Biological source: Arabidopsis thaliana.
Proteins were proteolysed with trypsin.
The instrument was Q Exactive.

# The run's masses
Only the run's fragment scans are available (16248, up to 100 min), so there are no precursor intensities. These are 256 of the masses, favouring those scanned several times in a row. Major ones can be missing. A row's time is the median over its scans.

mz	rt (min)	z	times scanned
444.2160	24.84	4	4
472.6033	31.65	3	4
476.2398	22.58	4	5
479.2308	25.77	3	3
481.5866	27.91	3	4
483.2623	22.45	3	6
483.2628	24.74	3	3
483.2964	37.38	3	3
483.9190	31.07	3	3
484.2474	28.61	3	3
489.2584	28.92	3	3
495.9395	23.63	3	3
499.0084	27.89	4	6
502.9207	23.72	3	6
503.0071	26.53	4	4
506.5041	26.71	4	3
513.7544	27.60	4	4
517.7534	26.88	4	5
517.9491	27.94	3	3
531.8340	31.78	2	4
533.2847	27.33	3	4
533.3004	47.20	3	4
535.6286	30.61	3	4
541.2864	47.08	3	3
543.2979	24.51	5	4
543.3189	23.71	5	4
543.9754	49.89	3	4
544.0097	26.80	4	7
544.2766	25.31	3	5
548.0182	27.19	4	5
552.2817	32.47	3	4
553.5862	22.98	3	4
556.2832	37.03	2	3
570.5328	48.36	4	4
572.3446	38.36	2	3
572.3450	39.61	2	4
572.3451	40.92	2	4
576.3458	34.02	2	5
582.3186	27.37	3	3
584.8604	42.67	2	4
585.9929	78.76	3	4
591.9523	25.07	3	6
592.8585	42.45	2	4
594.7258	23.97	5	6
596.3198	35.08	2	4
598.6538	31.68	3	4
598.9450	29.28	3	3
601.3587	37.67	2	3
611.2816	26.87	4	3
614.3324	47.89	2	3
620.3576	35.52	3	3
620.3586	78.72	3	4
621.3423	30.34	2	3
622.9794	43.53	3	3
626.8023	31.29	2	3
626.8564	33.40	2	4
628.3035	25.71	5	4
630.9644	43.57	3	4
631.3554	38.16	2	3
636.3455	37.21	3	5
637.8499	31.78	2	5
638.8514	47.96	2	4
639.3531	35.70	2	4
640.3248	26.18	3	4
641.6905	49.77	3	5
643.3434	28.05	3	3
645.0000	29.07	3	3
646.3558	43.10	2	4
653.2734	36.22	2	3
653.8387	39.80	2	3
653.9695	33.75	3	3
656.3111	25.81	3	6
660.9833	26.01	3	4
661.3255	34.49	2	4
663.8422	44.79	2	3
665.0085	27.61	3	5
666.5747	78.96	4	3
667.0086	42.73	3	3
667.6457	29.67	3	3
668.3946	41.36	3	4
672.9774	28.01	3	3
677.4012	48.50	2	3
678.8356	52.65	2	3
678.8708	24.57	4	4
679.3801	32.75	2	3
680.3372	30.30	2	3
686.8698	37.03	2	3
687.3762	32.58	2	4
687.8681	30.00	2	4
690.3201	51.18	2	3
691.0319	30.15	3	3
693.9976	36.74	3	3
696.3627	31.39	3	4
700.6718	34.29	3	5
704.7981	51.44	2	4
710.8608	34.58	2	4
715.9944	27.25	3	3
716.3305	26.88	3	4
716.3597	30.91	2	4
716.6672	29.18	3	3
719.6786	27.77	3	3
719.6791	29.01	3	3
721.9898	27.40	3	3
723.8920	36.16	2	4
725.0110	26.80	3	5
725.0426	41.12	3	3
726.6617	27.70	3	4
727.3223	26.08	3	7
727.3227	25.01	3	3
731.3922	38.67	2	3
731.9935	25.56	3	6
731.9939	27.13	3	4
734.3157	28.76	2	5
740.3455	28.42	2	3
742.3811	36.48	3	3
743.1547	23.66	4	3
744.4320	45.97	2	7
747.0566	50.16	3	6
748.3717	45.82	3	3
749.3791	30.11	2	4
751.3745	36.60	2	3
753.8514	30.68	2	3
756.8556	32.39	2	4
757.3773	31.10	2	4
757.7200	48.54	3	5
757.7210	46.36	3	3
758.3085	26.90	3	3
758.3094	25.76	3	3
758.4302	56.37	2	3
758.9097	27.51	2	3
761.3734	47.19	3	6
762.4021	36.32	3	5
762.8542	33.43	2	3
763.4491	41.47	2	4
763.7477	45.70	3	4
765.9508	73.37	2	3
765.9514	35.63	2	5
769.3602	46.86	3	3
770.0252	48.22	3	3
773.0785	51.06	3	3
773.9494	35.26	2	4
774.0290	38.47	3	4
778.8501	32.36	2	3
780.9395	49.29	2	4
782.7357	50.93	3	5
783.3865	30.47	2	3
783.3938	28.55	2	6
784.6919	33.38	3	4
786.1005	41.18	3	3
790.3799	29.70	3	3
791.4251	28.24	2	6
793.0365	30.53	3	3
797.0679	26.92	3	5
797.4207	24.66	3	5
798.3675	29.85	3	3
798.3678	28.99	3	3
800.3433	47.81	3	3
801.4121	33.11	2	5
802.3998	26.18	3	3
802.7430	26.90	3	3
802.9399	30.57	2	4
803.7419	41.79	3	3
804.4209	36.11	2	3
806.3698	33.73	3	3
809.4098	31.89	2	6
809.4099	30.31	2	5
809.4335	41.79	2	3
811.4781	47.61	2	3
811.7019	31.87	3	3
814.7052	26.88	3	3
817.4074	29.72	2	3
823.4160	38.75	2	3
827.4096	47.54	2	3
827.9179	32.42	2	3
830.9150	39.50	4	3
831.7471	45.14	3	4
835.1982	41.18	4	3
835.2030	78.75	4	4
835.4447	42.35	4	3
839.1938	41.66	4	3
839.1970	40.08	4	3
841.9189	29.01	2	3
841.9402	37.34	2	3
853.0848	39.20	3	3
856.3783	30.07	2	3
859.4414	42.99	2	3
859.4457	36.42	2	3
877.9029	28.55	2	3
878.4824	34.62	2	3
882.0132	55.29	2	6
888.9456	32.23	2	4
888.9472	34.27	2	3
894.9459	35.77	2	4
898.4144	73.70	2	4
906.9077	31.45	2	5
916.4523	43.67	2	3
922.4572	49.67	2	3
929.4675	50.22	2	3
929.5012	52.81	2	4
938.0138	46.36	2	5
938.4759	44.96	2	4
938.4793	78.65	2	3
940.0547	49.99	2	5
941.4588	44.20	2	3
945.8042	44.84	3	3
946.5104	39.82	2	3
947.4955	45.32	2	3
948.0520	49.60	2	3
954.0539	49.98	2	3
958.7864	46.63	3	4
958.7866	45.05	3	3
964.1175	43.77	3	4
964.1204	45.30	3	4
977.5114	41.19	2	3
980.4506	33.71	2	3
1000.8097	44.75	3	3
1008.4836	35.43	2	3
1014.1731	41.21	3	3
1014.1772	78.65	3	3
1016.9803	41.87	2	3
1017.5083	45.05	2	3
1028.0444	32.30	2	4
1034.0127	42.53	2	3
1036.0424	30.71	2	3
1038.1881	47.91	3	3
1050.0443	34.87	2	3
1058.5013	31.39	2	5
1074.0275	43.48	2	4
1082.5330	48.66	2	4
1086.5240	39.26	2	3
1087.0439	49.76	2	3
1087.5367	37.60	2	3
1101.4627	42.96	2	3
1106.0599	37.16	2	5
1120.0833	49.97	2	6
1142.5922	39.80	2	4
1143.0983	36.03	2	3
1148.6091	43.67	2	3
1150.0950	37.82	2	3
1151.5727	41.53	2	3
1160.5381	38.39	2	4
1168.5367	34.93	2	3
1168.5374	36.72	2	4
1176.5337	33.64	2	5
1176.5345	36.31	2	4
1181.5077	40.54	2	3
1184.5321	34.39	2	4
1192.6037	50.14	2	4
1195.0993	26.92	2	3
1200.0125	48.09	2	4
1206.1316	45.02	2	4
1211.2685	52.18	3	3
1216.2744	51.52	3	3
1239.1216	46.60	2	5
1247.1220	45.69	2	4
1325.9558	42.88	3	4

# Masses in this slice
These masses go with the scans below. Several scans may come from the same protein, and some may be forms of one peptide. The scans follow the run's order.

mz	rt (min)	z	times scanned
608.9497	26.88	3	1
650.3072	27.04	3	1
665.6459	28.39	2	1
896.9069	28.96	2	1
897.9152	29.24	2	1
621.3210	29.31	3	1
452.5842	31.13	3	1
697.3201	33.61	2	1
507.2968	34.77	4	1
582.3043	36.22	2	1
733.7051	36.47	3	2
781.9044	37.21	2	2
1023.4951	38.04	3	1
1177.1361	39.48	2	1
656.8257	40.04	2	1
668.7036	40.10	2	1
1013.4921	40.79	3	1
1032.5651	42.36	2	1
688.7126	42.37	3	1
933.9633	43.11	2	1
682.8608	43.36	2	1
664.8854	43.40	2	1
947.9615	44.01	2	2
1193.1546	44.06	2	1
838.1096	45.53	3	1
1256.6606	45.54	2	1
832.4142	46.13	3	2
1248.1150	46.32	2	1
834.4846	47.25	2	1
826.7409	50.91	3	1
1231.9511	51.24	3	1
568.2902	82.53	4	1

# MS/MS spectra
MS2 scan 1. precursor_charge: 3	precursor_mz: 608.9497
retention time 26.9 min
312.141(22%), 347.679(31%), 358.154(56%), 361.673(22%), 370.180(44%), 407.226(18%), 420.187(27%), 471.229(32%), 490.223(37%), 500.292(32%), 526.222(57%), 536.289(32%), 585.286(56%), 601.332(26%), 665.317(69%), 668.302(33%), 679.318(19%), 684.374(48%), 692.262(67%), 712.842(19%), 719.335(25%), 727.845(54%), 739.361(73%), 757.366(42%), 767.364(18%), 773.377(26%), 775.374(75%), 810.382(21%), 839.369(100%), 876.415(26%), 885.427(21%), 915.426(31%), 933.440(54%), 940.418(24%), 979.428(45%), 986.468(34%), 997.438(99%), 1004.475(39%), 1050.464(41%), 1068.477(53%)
Fragment annotation: 407.23 -> y3 +M(+15.99)IK, 665.32 -> y5 +EE, 839.37 -> y6 +C(+71.04), 420.19 -> y6++, 940.42 -> y7 +T, 997.44 -> y8 +G, 1068.48 -> y9 +A, 358.15 -> b3 +GHY, 471.23 -> b4 +L, 585.29 -> b5 +N, 757.37 -> b7 +AT, 885.43 -> b9 +AG, 986.47 -> b10 +T, 775.37 -> y6-CH4SO, 876.42 -> y7-CH4SO, 933.44 -> y8-CH4SO, 979.43 -> y8-H2O, 490.22 -> y8-H2O++, 1004.48 -> y9-CH4SO, 1050.46 -> y9-H2O, 526.22 -> y9-NH3++, 739.36 -> b7-H2O, 370.18 -> b7-H2O++, 810.38 -> b8-H2O
Candidate: GHYLNATAGTC(+71.04)EEM(+15.99)IK (prob. 45%) / GHYLNATAGTC(+71.04)EEM(+15.99)LK (prob. 45%)

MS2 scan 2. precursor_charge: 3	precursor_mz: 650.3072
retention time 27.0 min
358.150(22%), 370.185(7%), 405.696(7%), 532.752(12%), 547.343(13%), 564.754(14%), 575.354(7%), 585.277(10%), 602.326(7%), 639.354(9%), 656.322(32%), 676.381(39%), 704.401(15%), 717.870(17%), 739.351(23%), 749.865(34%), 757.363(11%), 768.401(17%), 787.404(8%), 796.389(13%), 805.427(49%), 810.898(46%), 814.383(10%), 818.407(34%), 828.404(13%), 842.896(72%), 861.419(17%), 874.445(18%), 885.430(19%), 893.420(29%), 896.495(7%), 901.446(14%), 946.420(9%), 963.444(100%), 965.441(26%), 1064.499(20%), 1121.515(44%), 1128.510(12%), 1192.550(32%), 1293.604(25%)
Fragment annotation: 963.44 -> y7, 1064.50 -> y8 +T, 532.75 -> y8++, 1121.52 -> y9 +G, 1192.55 -> y10 +A, 1293.60 -> y11 +T, 796.39 -> y14++ +LNA, 358.15 -> b3 +GHY, 585.28 -> b5 +LN, 656.32 -> b6 +A, 757.36 -> b7 +T, 828.40 -> b8 +A, 885.43 -> b9 +G, 946.42 -> y7-NH3, 739.35 -> b7-H2O, 370.19 -> b7-H2O++, 405.70 -> b8-H2O++, 1128.51 -> b11-H2O, 564.75 -> b11-H2O++
Candidate: GHYLNATAGTC(+57.02)E(-18.01)EM(+15.99)IKR (prob. 20%) / GHYLNATAGTC(+57.02)EE(-18.01)M(+15.99)IKR (prob. 20%)

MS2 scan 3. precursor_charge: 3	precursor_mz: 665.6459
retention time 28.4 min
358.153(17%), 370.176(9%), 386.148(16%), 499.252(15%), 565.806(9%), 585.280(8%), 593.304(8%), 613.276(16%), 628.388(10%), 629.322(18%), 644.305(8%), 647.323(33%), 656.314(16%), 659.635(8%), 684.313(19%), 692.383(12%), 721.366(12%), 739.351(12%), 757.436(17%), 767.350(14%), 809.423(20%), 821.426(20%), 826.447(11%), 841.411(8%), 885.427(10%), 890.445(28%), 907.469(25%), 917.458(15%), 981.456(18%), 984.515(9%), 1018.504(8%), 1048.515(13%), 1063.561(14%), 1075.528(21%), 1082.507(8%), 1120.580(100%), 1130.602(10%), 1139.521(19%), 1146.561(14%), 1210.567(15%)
Fragment annotation: 692.38 -> y5, 821.43 -> y6 +E, 981.46 -> y7 +C(+57.02), 1082.51 -> y8 +T, 1139.52 -> y9 +G, 1210.57 -> y10 +A, 656.31 -> y11++ +T, 386.15 -> b3 +(+27.99)-GHY, 613.28 -> b5 +LN, 684.31 -> b6 +A, 917.46 -> y7-CH4SO, 1018.50 -> y8-CH4SO, 1075.53 -> y9-CH4SO, 1146.56 -> y10-CH4SO, 767.35 -> b7-H2O, 358.15 -> a3, 585.28 -> a5, 659.64 -> precursor-H2O+++
Candidate: (+27.99)-GHYLNATAGTC(+57.02)EEM(+15.99)IKR (prob. 45%) / (+27.99)-GHYLNATAGTC(+57.02)EEM(+15.99)LKR (prob. 45%)

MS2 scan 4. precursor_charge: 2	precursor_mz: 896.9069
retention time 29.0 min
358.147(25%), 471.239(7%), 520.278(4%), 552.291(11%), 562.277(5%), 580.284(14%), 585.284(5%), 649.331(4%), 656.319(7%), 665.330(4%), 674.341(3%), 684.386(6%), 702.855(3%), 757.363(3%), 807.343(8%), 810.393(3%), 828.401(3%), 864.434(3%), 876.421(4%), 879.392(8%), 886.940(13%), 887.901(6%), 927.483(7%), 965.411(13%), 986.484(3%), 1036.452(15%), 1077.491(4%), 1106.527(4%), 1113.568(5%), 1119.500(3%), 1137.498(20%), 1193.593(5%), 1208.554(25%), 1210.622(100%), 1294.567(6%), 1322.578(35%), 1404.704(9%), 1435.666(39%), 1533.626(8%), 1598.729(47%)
Fragment annotation: 807.34 -> y6, 965.41 -> y8 +GT, 1036.45 -> y9 +A, 1137.50 -> y10 +T, 1322.58 -> y12 +NA, 1435.67 -> y13 +L, 1598.73 -> y14 +Y, 471.24 -> b4, 585.28 -> b5 +N, 656.32 -> b6 +A, 757.36 -> b7 +T, 828.40 -> b8 +A, 986.48 -> b10 +GT, 1533.63 -> b14, 1119.50 -> y10-H2O, 810.39 -> b8-H2O, 887.90 -> precursor-H2O++
Candidate: GHYLNATAGTC(+57.02)E(-18.01)EM(+15.99)IK (prob. 30%) / GHYLNATAGTC(+57.02)E(-18.01)EM(+15.99)LK (prob. 30%) / GHYLNATAGTC(+57.02)EE(-18.01)M(+15.99)IK (prob. 30%)

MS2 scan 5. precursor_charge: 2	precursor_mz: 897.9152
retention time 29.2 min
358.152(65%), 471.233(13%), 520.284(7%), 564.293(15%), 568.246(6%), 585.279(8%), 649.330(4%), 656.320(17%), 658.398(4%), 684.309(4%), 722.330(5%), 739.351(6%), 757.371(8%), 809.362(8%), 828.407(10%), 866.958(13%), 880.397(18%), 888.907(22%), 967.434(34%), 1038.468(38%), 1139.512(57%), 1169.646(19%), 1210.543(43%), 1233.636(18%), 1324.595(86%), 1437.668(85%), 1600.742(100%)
Fragment annotation: 520.28 -> y4, 649.33 -> y5 +E, 809.36 -> y6 +C(+57.02), 967.43 -> y8 +GT, 1038.47 -> y9 +A, 1139.51 -> y10 +T, 1210.54 -> y11 +A, 1324.60 -> y12 +N, 1437.67 -> y13 +L, 1600.74 -> y14 +Y, 358.15 -> b3 +GHY, 471.23 -> b4 +L, 585.28 -> b5 +N, 656.32 -> b6 +A, 757.37 -> b7 +T, 828.41 -> b8 +A, 568.25 -> b5-NH3, 739.35 -> b7-H2O, 888.91 -> precursor-H2O++
Candidate: GHYLNATAGTC(+57.02)EEMIK (prob. 50%) / GHYLNATAGTC(+57.02)EEMLK (prob. 50%)

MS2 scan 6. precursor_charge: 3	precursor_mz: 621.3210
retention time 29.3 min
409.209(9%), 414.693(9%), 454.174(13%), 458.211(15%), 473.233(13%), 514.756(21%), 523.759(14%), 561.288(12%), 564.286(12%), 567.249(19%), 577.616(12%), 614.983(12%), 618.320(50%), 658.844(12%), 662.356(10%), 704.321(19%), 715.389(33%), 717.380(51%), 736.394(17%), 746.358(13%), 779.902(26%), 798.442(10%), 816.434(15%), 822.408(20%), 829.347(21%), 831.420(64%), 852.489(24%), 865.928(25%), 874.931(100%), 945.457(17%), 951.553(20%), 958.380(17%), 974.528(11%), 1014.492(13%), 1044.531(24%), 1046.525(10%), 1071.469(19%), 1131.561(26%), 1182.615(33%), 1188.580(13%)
Fragment annotation: 561.29 -> y5, 618.32 -> y6 +G, 717.38 -> y7 +V, 816.43 -> y8 +V, 974.53 -> y10 +GT, 1182.62 -> y12 +HA, 831.42 -> y17++, 874.93 -> y18++ +S, 567.25 -> b6, 409.21 -> b8++ +IH, 945.46 -> b10 +AG, 473.23 -> b10++, 523.76 -> b11++ +T, 715.39 -> b15++, 798.44 -> y8-H2O, 822.41 -> y17-H2O++, 865.93 -> y18-H2O++, 514.76 -> b11-H2O++, 564.29 -> b12-H2O++
Candidate: LSGGDHIHAGTVVGKLEGD (prob. 99%)

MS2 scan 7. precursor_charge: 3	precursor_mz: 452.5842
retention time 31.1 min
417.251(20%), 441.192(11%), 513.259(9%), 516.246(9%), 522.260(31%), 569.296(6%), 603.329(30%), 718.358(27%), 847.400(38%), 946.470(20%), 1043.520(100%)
Fragment annotation: 417.25 -> y3 +ELR, 603.33 -> y4 +W, 718.36 -> y5 +D, 847.40 -> y6 +E, 946.47 -> y7 +V, 1043.52 -> y8 +P, 522.26 -> y8++, 513.26 -> y8-H2O++
Candidate: IAKPVEDWELR (prob. 99%)

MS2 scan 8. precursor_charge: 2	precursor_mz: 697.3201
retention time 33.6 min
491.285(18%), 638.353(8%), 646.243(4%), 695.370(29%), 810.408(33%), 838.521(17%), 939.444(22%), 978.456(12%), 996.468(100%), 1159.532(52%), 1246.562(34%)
Fragment annotation: 491.29 -> y5, 638.35 -> y6 +F, 695.37 -> y7 +G, 810.41 -> y8 +D, 939.44 -> y9 +E, 996.47 -> y10 +G, 1159.53 -> y11 +Y, 1246.56 -> y12 +S, 978.46 -> y10-H2O
Candidate: FSYGEDGFGTVSK (prob. 99%)

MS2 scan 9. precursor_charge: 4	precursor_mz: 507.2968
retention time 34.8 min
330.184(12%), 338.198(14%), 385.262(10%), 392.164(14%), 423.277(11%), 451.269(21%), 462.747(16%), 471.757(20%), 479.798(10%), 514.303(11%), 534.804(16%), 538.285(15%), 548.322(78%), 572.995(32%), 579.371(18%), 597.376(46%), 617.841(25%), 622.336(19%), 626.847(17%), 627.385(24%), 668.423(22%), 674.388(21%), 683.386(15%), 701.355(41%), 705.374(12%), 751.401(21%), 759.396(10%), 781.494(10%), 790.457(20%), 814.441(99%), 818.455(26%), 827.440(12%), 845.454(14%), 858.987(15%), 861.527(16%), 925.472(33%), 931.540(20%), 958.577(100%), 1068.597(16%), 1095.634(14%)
Fragment annotation: 451.27 -> y3 +LYR, 548.32 -> y4 +P, 861.53 -> y7 +SLL, 958.58 -> y8 +P, 479.80 -> y8++, 1095.63 -> y9 +H, 790.46 -> y14++, 858.99 -> y15++ +H, 573.00 -> y15+++, 818.46 -> b8, 931.54 -> b9 +I, 1068.60 -> b10 +H, 534.80 -> b10++, 626.85 -> b12++ +PS, 683.39 -> b13++ +L, 617.84 -> b12-H2O++, 674.39 -> b13-H2O++
Candidate: IPVHGTVNIHPSLLPLYR (prob. 99%)

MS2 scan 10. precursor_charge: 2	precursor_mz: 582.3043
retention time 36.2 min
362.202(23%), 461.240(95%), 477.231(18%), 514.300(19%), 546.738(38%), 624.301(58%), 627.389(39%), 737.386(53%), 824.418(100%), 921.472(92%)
Fragment annotation: 362.20 -> y4, 477.23 -> y5 +D, 624.30 -> y6 +F, 737.39 -> y7 +I, 824.42 -> y8 +S, 921.47 -> y9 +P, 461.24 -> y9++
Candidate: ELPSIFDGSAK (prob. 99%)

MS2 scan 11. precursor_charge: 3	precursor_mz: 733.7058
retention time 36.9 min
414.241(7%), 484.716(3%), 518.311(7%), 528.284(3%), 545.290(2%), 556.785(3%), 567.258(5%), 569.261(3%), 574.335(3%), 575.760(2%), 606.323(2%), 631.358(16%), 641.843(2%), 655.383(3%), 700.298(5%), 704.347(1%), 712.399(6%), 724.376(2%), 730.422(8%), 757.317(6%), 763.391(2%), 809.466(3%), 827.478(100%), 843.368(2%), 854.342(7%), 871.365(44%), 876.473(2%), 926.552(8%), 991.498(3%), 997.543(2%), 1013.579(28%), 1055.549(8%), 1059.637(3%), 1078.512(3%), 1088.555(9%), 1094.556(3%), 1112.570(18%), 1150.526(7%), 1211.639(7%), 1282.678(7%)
Fragment annotation: no assignments
Candidate: no peptide assigned

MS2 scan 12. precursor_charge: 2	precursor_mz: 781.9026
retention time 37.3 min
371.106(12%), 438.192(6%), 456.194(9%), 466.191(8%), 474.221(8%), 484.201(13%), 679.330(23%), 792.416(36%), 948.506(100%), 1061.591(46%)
Fragment annotation: 679.33 -> y6, 792.42 -> y7 +L, 948.51 -> y9 +GV, 1061.59 -> y10 +I, 474.22 -> y4-NH3, 484.20 -> b5-H2O
Candidate: EDGSLIGVLSTEQSK (prob. 90%)

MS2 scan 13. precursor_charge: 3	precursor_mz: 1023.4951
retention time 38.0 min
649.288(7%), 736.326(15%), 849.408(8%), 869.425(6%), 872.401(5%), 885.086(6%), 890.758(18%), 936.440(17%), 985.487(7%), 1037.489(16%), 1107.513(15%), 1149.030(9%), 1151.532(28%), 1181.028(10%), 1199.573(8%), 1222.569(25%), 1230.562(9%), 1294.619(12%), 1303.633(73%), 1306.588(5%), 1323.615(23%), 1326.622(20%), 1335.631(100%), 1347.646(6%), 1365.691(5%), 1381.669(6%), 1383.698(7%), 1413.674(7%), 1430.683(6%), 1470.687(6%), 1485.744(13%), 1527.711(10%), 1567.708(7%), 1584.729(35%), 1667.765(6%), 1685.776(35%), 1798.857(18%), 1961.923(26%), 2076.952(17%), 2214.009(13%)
Fragment annotation: 649.29 -> y4, 736.33 -> y5 +S, 849.41 -> y6 +L, 936.44 -> y7 +S, 1037.49 -> y8 +T, 1151.53 -> y9 +N, 1222.57 -> y10 +A, 1323.62 -> y11 +T, 1470.69 -> y12 +F, 1527.71 -> y13 +G, 1584.73 -> y14 +G, 1685.78 -> y15 +T, 1798.86 -> y16 +L, 1961.92 -> y17 +Y, 2076.95 -> y18 +D, 2214.01 -> y19 +H, 1107.51 -> y19++, 1181.03 -> y20++ +M(+15.99), 1230.56 -> y21++ +V, 1335.63 -> y23++ +PI, 1413.67 -> y25++ +GV, 1383.70 -> b12, 1306.59 -> y11-NH3, 1567.71 -> y14-NH3, 1667.77 -> y15-H2O, 1149.03 -> y20-CH4SO++, 1303.63 -> y23-CH4SO++, 1326.62 -> y23-H2O++, 1381.67 -> y25-CH4SO++, 1365.69 -> b12-H2O
Candidate: ELGVPIVM(+15.99)HDYLTGGFTANTSLSHYC(+57.02)R(+14.02) (prob. 85%)

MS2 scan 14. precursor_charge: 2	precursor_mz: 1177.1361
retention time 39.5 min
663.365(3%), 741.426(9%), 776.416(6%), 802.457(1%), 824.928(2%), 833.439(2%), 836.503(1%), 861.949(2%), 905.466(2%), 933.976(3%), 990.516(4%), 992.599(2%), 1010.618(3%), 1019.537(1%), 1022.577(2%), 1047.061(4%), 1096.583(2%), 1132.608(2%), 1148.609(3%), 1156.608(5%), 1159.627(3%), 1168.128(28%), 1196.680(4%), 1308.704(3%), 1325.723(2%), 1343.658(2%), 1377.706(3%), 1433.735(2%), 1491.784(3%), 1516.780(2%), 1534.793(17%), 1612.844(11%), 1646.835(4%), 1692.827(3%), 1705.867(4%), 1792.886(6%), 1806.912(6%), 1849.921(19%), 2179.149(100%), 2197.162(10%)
Fragment annotation: 741.43 -> y6, 1010.62 -> y8 +LR, 1196.68 -> y10 +GE, 1325.72 -> y11 +E, 663.37 -> y11++, 776.42 -> y13++ +PE, 833.44 -> y14++ +N, 861.95 -> y15++ +G, 905.47 -> y16++ +S, 933.98 -> y17++ +G, 990.52 -> y18++ +I, 1047.06 -> y19++ +L, 802.46 -> b8, 1343.66 -> b13, 1612.84 -> b15 +LR, 2179.15 -> b20, 992.60 -> y8-H2O, 1308.70 -> y11-NH3, 1534.79 -> y13-NH3, 824.93 -> y14-NH3++, 1705.87 -> y15-NH3, 1792.89 -> y16-NH3, 1849.92 -> y17-NH3, 1168.13 -> precursor-H2O++
Candidate: FILIGSGNPEEGELRPQLLDR (prob. 99%)

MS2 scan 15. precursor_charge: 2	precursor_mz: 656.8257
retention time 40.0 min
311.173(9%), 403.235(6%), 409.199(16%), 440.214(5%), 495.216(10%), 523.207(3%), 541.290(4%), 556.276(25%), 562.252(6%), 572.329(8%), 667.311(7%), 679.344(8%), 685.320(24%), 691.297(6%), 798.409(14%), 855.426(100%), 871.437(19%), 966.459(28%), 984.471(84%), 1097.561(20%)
Fragment annotation: 556.28 -> y4, 685.32 -> y5 +E, 798.41 -> y6 +L, 855.43 -> y7 +G, 984.47 -> y8 +E, 1097.56 -> y9 +L, 667.31 -> y5-H2O, 966.46 -> y8-H2O, 311.17 -> b4-H2O, 440.21 -> b5-H2O
Candidate: AGSLEGLEFDFK (prob. 99%)

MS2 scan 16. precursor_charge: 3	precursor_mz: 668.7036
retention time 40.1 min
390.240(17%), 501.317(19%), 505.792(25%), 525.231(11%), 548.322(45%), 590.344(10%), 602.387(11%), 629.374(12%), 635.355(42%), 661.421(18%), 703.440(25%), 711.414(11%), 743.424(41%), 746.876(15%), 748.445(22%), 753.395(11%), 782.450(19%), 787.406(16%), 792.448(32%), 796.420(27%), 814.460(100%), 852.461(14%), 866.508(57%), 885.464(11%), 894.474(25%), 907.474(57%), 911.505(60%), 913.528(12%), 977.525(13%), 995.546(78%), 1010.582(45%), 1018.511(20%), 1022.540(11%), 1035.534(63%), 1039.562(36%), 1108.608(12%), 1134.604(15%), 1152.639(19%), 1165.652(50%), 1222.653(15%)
Fragment annotation: 501.32 -> y4, 629.37 -> y5 +Q, 743.42 -> y6 +N, 814.46 -> y7 +A, 913.53 -> y8 +V, 1010.58 -> y9 +P, 505.79 -> y9++, 1222.65 -> y11 +PD, 711.41 -> b7, 782.45 -> b8 +A
Candidate: AGINIELAPDPVANQLNVR (prob. 90%)
Apparently also in the isolation window: AIIQYLPYVTR, charge 2, m/z 668.89; its peaks: 635.36 -> y5, 748.45 -> y6, 911.51 -> y7, 1039.56 -> y8

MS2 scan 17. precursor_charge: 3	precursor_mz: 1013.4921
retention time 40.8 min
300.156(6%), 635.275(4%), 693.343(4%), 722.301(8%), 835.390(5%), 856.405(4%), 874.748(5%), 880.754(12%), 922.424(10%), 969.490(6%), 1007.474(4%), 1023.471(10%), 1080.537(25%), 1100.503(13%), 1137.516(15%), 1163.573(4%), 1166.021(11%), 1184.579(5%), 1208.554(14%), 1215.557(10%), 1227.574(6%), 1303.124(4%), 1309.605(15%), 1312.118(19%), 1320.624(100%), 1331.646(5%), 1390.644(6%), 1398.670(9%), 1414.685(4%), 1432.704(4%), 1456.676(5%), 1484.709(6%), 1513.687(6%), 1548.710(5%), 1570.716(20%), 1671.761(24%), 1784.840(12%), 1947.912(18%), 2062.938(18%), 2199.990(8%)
Compared with scan 13, the neutral mass is about 30.01 Da lighter. Shifted by that mass, divided by the ion's charge: that scan's y20++ to 1166.02, y21++ to 1215.56, y23++ to 1320.62, y25++ to 1398.67.
Fragment annotation: 635.28 -> y4, 722.30 -> y5 +S, 835.39 -> y6 +L, 922.42 -> y7 +S, 1023.47 -> y8 +T, 1137.52 -> y9 +N, 1208.55 -> y10 +A, 1309.61 -> y11 +T, 1456.68 -> y12 +F, 1513.69 -> y13 +G, 1570.72 -> y14 +G, 1671.76 -> y15 +T, 1784.84 -> y16 +L, 1947.91 -> y17 +Y, 2062.94 -> y18 +D, 2199.99 -> y19 +H, 1100.50 -> y19++, 1166.02 -> y20++ +M, 1215.56 -> y21++ +V, 1320.62 -> y23++ +PI, 1398.67 -> y25++ +GV, 300.16 -> b3 +ELG, 1312.12 -> y23-NH3++, 693.34 -> PIVMHD internal
Candidate: ELGVPIVMHDYLTGGFTANTSLSHYC(+57.02)R (prob. 99%)

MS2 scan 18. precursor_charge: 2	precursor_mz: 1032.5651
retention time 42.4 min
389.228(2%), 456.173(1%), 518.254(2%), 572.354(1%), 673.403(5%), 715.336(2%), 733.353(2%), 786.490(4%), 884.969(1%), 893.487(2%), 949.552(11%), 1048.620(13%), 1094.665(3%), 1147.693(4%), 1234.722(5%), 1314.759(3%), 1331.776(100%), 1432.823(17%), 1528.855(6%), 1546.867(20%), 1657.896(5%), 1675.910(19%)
Fragment annotation: 572.35 -> y5, 673.40 -> y6 +T, 786.49 -> y7 +I, 949.55 -> y8 +Y, 1048.62 -> y9 +V, 1147.69 -> y10 +V, 1234.72 -> y11 +S, 1331.78 -> y12 +P, 1432.82 -> y13 +T, 1546.87 -> y14 +N, 1675.91 -> y15 +E, 733.35 -> b6, 1314.76 -> y12-NH3, 1528.86 -> y14-H2O, 1657.90 -> y15-H2O, 893.49 -> y16-H2O++
Candidate: LFQENTPSVVYITNLAVR (prob. 99%)

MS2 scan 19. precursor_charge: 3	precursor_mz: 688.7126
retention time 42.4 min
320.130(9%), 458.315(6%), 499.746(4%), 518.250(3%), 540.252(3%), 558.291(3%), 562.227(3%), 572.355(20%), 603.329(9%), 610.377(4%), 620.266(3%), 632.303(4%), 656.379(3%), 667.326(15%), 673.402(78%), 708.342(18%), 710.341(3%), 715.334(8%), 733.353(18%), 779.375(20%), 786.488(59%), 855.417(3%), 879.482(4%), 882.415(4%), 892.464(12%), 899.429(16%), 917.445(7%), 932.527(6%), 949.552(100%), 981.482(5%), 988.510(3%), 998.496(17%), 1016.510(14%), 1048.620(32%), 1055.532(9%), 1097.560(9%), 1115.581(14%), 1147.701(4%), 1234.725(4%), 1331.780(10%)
Same neutral mass as scan 18, at another charge and at about the same time. Shared peaks include that scan's y5, y6, y7, y8, y9, y10, y11 and y12.
Fragment annotation: 458.32 -> y4, 572.36 -> y5 +N, 673.40 -> y6 +T, 786.49 -> y7 +I, 949.55 -> y8 +Y, 1048.62 -> y9 +V, 1147.70 -> y10 +V, 1234.73 -> y11 +S, 1331.78 -> y12 +P, 632.30 -> b5, 733.35 -> b6 +T, 917.45 -> b8 +PS, 1016.51 -> b9 +V, 1115.58 -> b10 +V, 656.38 -> y6-NH3, 932.53 -> y8-NH3, 899.43 -> b8-H2O, 998.50 -> b9-H2O, 1097.56 -> b10-H2O, 988.51 -> a9
Candidate: LFQENTPSVVYITNLAVR (prob. 99%)

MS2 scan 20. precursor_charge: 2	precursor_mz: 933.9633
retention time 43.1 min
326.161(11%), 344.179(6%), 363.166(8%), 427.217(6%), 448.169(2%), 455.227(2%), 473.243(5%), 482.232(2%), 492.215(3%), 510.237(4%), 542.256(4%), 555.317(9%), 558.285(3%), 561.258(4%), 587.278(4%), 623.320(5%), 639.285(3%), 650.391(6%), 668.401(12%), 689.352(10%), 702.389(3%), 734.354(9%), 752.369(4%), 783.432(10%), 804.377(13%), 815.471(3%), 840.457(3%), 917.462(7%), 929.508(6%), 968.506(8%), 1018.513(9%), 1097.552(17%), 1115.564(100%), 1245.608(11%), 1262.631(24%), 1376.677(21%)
Fragment annotation: 448.17 -> y4, 561.26 -> y5 +L, 689.35 -> y6 +K, 804.38 -> y7 +D, 917.46 -> y8 +I, 1018.51 -> y9 +T, 1115.56 -> y10 +P, 558.29 -> y10++, 1262.63 -> y11 +F, 1376.68 -> y12 +N, 752.37 -> b6, 1097.55 -> y10-H2O, 1245.61 -> y11-NH3, 473.24 -> b4-H2O, 734.35 -> b6-H2O, 363.17 -> TFN internal, 510.24 -> TFNF internal, 555.32 -> PTIDK internal, 668.40 -> PTIDKL internal
Candidate: EITFNFPTIDKLDGQE (prob. 99%)

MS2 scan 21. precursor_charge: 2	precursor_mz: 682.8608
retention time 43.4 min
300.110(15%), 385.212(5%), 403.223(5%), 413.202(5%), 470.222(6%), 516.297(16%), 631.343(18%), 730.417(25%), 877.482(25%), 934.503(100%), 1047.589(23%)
Fragment annotation: 631.34 -> y5, 730.42 -> y6 +V, 877.48 -> y7 +F, 934.50 -> y8 +G, 1047.59 -> y9 +L, 413.20 -> b4-H2O, 470.22 -> b5-H2O
Candidate: ESTLGFVDLLRD (prob. 99%)

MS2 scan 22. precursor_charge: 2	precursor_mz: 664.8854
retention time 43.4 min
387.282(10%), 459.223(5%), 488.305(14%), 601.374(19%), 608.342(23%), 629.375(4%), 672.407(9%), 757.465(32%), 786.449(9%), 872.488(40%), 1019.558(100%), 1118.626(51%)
Fragment annotation: 601.37 -> y5, 757.47 -> y7 +GV, 872.49 -> y8 +D, 1019.56 -> y9 +F, 1118.63 -> y10 +V, 608.34 -> y11++ +P, 459.22 -> PVFD internal
Candidate: LPVFDGVVDLVR (prob. 99%)

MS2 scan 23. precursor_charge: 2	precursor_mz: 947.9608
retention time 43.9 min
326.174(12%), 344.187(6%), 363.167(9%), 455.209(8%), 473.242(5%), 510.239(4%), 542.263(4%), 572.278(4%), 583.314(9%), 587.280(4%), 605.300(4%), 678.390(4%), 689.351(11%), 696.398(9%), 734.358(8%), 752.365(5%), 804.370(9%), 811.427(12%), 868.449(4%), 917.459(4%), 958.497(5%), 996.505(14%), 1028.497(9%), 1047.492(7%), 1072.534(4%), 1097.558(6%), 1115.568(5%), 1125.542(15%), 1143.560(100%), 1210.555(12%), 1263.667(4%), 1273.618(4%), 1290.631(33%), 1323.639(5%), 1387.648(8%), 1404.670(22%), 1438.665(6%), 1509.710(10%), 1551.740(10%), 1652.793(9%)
Compared with scan 20, the neutral mass is about 27.99 Da heavier. Shared peaks include that scan's b6, y6, y7 and y8. Shifted by that mass, divided by the ion's charge: scan 20's y10 to 1143.56, y10++ to 572.28, y11 to 1290.63, y12 to 1404.67.
Fragment annotation: 689.35 -> y6, 804.37 -> y7 +D, 917.46 -> y8 +I, 1143.56 -> y10 +PT(+27.99), 572.28 -> y10++, 1290.63 -> y11 +F, 1404.67 -> y12 +N, 1551.74 -> y13 +F, 1652.79 -> y14 +T, 344.19 -> b3 +EIT, 605.30 -> b5 +FN, 752.37 -> b6 +F, 1028.50 -> y9-H2O, 1125.54 -> y10-H2O, 1273.62 -> y11-NH3, 1387.65 -> y12-NH3, 326.17 -> b3-H2O, 473.24 -> b4-H2O, 587.28 -> b5-H2O, 734.36 -> b6-H2O, 363.17 -> TFN internal, 510.24 -> TFNF internal, 583.31 -> PT(+27.99)IDK internal, 696.40 -> PT(+27.99)IDKL internal
Candidate: EITFNFPT(+27.99)IDKLDGQE (prob. 90%)

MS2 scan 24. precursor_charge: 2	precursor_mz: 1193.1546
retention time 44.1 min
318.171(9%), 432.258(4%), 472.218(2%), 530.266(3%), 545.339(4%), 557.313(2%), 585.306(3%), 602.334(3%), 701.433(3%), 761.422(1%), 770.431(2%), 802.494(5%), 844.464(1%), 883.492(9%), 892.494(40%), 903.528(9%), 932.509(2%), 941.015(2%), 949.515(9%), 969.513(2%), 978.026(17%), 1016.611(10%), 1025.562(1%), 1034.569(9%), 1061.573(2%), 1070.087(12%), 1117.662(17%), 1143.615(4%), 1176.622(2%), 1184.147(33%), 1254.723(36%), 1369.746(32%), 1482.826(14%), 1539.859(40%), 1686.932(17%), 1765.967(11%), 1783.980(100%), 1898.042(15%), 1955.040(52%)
Fragment annotation: 432.26 -> y4, 545.34 -> y5 +I, 701.43 -> y7 +GV, 802.49 -> y8 +T, 903.53 -> y9 +T, 1016.61 -> y10 +L, 1117.66 -> y11 +T, 1254.72 -> y12 +H, 1369.75 -> y13 +D, 1482.83 -> y14 +L, 1539.86 -> y15 +G, 770.43 -> y15++, 1686.93 -> y16 +F, 1783.98 -> y17 +P, 892.49 -> y17++, 1898.04 -> y18 +N, 949.52 -> y18++, 1955.04 -> y19 +G, 978.03 -> y19++, 1034.57 -> y20++ +I, 1070.09 -> y21++ +A, 1143.62 -> y22++ +F, 602.33 -> b6, 761.42 -> y15-H2O++, 1765.97 -> y17-H2O, 883.49 -> y17-H2O++, 941.02 -> y18-NH3++, 969.51 -> y19-NH3++, 1025.56 -> y20-H2O++, 1061.57 -> y21-NH3++, 585.31 -> b6-NH3, 1184.15 -> precursor-H2O++, 530.27 -> PFGLD internal
Candidate: VFAIGNPFGLDHTLTTGVISGLR (prob. 99%)

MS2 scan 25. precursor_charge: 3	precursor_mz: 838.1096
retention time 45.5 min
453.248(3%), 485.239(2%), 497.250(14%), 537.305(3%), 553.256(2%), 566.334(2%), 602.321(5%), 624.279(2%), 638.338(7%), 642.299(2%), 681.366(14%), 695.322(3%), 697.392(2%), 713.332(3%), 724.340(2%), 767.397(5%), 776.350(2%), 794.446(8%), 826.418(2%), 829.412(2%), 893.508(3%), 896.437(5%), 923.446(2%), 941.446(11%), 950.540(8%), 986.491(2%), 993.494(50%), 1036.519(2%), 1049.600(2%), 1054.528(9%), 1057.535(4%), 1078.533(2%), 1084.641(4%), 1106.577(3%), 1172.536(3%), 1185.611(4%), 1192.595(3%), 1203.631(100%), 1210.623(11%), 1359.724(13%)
Fragment annotation: 537.31 -> y5, 767.40 -> y7 +ET, 896.44 -> y8 +E, 993.49 -> y9 +P, 497.25 -> y9++, 1106.58 -> y10 +L, 1203.63 -> y11 +P, 602.32 -> y11++, 1359.72 -> y13 +GV, 642.30 -> b7, 713.33 -> b8 +A, 826.42 -> b9 +L, 941.45 -> b10 +D, 1054.53 -> b11 +L, 1210.62 -> b13 +VG, 1185.61 -> y11-H2O, 624.28 -> b7-H2O, 695.32 -> b8-H2O, 1036.52 -> b11-H2O, 453.25 -> PVGGAA internal
Candidate: EMPVGGAALDLVGVPLPEETFTAAK (prob. 99%)

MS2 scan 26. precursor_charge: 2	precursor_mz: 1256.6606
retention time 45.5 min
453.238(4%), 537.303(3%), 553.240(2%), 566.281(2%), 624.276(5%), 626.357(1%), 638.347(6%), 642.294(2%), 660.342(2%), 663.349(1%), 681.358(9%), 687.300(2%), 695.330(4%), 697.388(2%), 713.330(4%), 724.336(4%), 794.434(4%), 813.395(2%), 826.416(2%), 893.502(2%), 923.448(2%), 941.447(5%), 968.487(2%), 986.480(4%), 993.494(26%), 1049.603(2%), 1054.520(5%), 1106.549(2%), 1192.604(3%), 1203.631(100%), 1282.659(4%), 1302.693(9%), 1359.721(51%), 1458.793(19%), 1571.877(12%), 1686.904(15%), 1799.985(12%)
The same neutral mass as scan 25, in a different charge state and at about the same time. Recurring here: that scan's b8, b9, b10, b11, y5, y9, y11 and y13.
Fragment annotation: 537.30 -> y5, 638.35 -> y6 +T, 993.49 -> y9 +PEE, 1203.63 -> y11 +PL, 1302.69 -> y12 +V, 1359.72 -> y13 +G, 1458.79 -> y14 +V, 1571.88 -> y15 +L, 1686.90 -> y16 +D, 1799.99 -> y17 +L, 642.29 -> b7, 713.33 -> b8 +A, 826.42 -> b9 +L, 941.45 -> b10 +D, 1054.52 -> b11 +L, 553.24 -> b6-H2O, 1192.60 -> b13-H2O, 566.28 -> PLPEE internal
Candidate: EMPVGGAALDLVGVPLPEETFTAAK (prob. 90%)

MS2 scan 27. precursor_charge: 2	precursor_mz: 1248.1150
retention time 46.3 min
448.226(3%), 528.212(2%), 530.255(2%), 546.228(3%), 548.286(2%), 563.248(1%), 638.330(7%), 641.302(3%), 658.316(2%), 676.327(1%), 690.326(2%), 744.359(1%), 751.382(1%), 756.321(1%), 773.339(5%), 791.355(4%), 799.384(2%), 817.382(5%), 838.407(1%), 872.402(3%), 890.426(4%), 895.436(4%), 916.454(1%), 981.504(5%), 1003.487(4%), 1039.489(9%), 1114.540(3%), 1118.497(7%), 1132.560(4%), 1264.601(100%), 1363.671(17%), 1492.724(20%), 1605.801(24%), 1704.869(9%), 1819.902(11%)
Fragment annotation: 448.23 -> y3 +WDK, 751.38 -> y6 +GFV, 838.41 -> y7 +S, 895.44 -> y8 +G, 1039.49 -> y10 +GS, 1264.60 -> y12 +PQ, 1363.67 -> y13 +V, 1492.72 -> y14 +E, 1605.80 -> y15 +L, 1704.87 -> y16 +V, 1819.90 -> y17 +D, 563.25 -> b5, 676.33 -> b6 +L, 791.36 -> b7 +D, 890.43 -> b8 +V, 1132.56 -> b10 +LE, 546.23 -> b5-NH3, 658.32 -> b6-H2O, 1114.54 -> b10-H2O
Candidate: QDAFTLDVLEVPQGSGSGFVWDK (prob. 99%)

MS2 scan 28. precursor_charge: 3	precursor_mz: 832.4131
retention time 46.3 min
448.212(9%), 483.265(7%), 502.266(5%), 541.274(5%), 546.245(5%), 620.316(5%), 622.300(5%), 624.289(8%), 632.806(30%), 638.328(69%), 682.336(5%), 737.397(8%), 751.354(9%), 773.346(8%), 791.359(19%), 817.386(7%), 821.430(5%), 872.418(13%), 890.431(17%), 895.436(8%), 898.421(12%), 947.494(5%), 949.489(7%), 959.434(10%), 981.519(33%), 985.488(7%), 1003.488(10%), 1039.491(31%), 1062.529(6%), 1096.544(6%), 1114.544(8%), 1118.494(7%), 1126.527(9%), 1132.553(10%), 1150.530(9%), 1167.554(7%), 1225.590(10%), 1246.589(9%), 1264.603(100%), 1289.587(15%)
Same neutral mass as scan 27, at another charge and at about the same time. Shared peaks include that scan's b7, b8, b10, y8, y10 and y12.
Fragment annotation: 895.44 -> y8, 1039.49 -> y10 +GS, 1167.55 -> y11 +Q, 1264.60 -> y12 +P, 632.81 -> y12++, 682.34 -> y13++ +V, 791.36 -> b7, 890.43 -> b8 +V, 1132.55 -> b10 +LE, 1150.53 -> y11-NH3, 1246.59 -> y12-H2O, 624.29 -> y12-NH3++, 773.35 -> b7-H2O, 872.42 -> b8-H2O, 1114.54 -> b10-H2O
Candidate: QDAFTLDVLEVPQGSGSGFVWDK (prob. 90%)

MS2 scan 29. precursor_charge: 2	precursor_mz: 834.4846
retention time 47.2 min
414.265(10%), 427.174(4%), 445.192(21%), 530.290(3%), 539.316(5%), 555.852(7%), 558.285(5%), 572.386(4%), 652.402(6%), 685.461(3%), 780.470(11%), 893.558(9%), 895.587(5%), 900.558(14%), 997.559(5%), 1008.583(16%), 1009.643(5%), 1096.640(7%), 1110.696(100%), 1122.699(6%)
Fragment annotation: 572.39 -> y5, 685.46 -> y6 +L, 900.56 -> y8 +SQ, 1110.70 -> y10 +PI, 555.85 -> y10++, 445.19 -> b4, 558.29 -> b5 +L
Candidate: SELDLPISQLLQIAK (prob. 90%)

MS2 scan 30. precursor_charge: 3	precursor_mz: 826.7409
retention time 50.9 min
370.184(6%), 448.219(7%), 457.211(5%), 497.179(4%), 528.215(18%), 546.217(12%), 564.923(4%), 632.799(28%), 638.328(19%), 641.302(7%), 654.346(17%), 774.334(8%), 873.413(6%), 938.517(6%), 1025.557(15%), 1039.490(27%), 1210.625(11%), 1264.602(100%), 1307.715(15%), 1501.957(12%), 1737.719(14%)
Relative to scan 27, the neutral mass is about 17.01 Da lighter. Shared peaks include scan 27's y3, y10 and y12. Moved by the same mass: that scan's b7 to 774.33, b8 to 873.41.
Fragment annotation: 448.22 -> y3 +WDK, 1039.49 -> y10, 1264.60 -> y12 +PQ, 632.80 -> y12++, 546.22 -> b5, 774.33 -> b7 +LD, 873.41 -> b8 +V, 528.22 -> b5-H2O, 641.30 -> b6-H2O
Candidate: (-17.03)-QDAFTLDVLEVPQGSGSGFVWDK (prob. 90%)

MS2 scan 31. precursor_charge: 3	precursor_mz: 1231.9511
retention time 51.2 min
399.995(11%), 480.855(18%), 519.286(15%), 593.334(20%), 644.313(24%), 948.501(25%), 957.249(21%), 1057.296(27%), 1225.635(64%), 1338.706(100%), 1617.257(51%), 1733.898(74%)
Fragment annotation: 593.33 -> y5, 948.50 -> y9, 1225.64 -> y11 +NY, 1338.71 -> y12 +L, 1733.90 -> y17
Candidate: DGEFSQGQLQPFGNIDINPAAGVLNYGQGLFEGLK (prob. 60%)

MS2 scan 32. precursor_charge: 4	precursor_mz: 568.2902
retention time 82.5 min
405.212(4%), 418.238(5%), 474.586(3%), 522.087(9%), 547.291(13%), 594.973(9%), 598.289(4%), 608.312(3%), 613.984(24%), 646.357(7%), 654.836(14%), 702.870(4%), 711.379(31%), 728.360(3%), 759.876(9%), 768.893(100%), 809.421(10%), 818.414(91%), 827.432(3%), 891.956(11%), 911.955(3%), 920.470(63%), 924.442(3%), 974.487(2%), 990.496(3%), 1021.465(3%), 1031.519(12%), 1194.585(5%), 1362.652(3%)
Fragment annotation: 418.24 -> y3 +KDR, 547.29 -> y4 +E, 646.36 -> y5 +V, 809.42 -> y6 +Y, 405.21 -> y6++, 924.44 -> y7 +D, 598.29 -> y9++ +RD, 654.84 -> y10++ +L, 711.38 -> y11++ +L, 474.59 -> y11+++, 768.89 -> y12++ +D, 818.41 -> y13++ +V, 891.96 -> y14++ +F, 594.97 -> y14+++, 920.47 -> y15++ +G, 613.98 -> y15+++, 1021.47 -> y8-H2O, 702.87 -> y11-NH3++, 759.88 -> y12-H2O++, 911.96 -> y15-NH3++
Candidate: ESTLGFVDLLRDDYVEKDR (prob. 99%)

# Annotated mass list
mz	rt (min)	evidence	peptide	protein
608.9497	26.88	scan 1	GHYLNATAGTC(+71.04)EEM(+15.99)IK (I or L uncertain)	rbcL (or a close relative)
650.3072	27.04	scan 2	GHYLNATAGTC(+57.02)E(-18.01)EM(+15.99)IKR (only a guess)	rbcL (or a close relative), if the peptide is right
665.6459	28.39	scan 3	(+27.99)-GHYLNATAGTC(+57.02)EEM(+15.99)IKR (I or L uncertain)	rbcL (or a close relative)
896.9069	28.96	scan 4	GHYLNATAGTC(+57.02)E(-18.01)EM(+15.99)IK (site uncertain)	rbcL (or a close relative)
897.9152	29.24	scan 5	GHYLNATAGTC(+57.02)EEMIK (I or L uncertain)	rbcL (or a close relative)
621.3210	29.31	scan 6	LSGGDHIHAGTVVGKLEGD	rbcL
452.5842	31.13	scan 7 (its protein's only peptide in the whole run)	IAKPVEDWELR	Aspartic proteinase Asp1 (A0A7G2F5N0) (rests on one peptide)
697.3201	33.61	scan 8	FSYGEDGFGTVSK	BCAT5
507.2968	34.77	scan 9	IPVHGTVNIHPSLLPLYR	Methionyl-tRNA formyltransferase, mitochondrial (A0A7G2E588)
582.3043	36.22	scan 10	ELPSIFDGSAK	Methionyl-tRNA formyltransferase, mitochondrial (A0A7G2E588)
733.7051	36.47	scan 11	no label	-
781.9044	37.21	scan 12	EDGSLIGVLSTEQSK	CARA
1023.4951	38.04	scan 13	ELGVPIVM(+15.99)HDYLTGGFTANTSLSHYC(+57.02)R(+14.02)	rbcL
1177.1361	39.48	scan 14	FILIGSGNPEEGELRPQLLDR	CHLI1 (or a close relative)
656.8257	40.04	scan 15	AGSLEGLEFDFK	IMDH1
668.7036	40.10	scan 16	AGINIELAPDPVANQLNVR	DEGP8
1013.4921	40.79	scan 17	ELGVPIVMHDYLTGGFTANTSLSHYC(+57.02)R	rbcL
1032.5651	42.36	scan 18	LFQENTPSVVYITNLAVR	DEGP1
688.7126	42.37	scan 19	LFQENTPSVVYITNLAVR	DEGP1
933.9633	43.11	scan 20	EITFNFPTIDKLDGQE	rbcL
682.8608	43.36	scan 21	ESTLGFVDLLRD	rbcL
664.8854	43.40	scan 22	LPVFDGVVDLVR	CLSC5
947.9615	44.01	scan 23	EITFNFPT(+27.99)IDKLDGQE	rbcL
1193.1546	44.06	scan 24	VFAIGNPFGLDHTLTTGVISGLR	DEGP1
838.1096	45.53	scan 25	EMPVGGAALDLVGVPLPEETFTAAK	IMDH1
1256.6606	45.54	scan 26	EMPVGGAALDLVGVPLPEETFTAAK	IMDH1
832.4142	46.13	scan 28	QDAFTLDVLEVPQGSGSGFVWDK	DEGP1
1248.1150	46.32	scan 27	QDAFTLDVLEVPQGSGSGFVWDK	DEGP1
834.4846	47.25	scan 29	SELDLPISQLLQIAK	CLSC5
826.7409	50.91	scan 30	(-17.03)-QDAFTLDVLEVPQGSGSGFVWDK	DEGP1
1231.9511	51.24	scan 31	DGEFSQGQLQPFGNIDINPAAGVLNYGQGLFEGLK (uncertain)	BCAT5, if the peptide is right
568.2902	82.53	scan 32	ESTLGFVDLLRDDYVEKDR	rbcL

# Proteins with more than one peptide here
- Scans 1, 3, 4, 5, 6, 13, 17, 20, 21, 23 and 32: 7 peptides of Ribulose bisphosphate carboxylase large chain (rbcL, O03042). These scans cover residues 237-253, 259-285, 320-338, 340-358 and 464-479 of its 479 residues. 2 of the peptides could also come from a close relative. Scan 2 may belong here too.
- Scans 9 and 10: 2 peptides of Methionyl-tRNA formyltransferase, mitochondrial (AT9943_LOCUS4780, A0A7G2E588). These scans cover residues 736-753 and 817-827 of its 960 residues.
- Scans 15, 25 and 26: 2 peptides of 3-isopropylmalate dehydrogenase 1, chloroplastic (IMDH1, Q9FMT1). These scans cover residues 72-108 of its 409 residues.
- Scans 18, 19, 24, 27, 28 and 30: 3 peptides of Protease Do-like 1, chloroplastic (DEGP1, O22609). These scans cover residues 124-164 and 233-255 of its 439 residues.
- Scans 22 and 29: 2 peptides of Probable methyltransferase At1g29790 (CLSC5, Q8RWB7). These scans cover residues 206-220 and 281-292 of its 378 residues.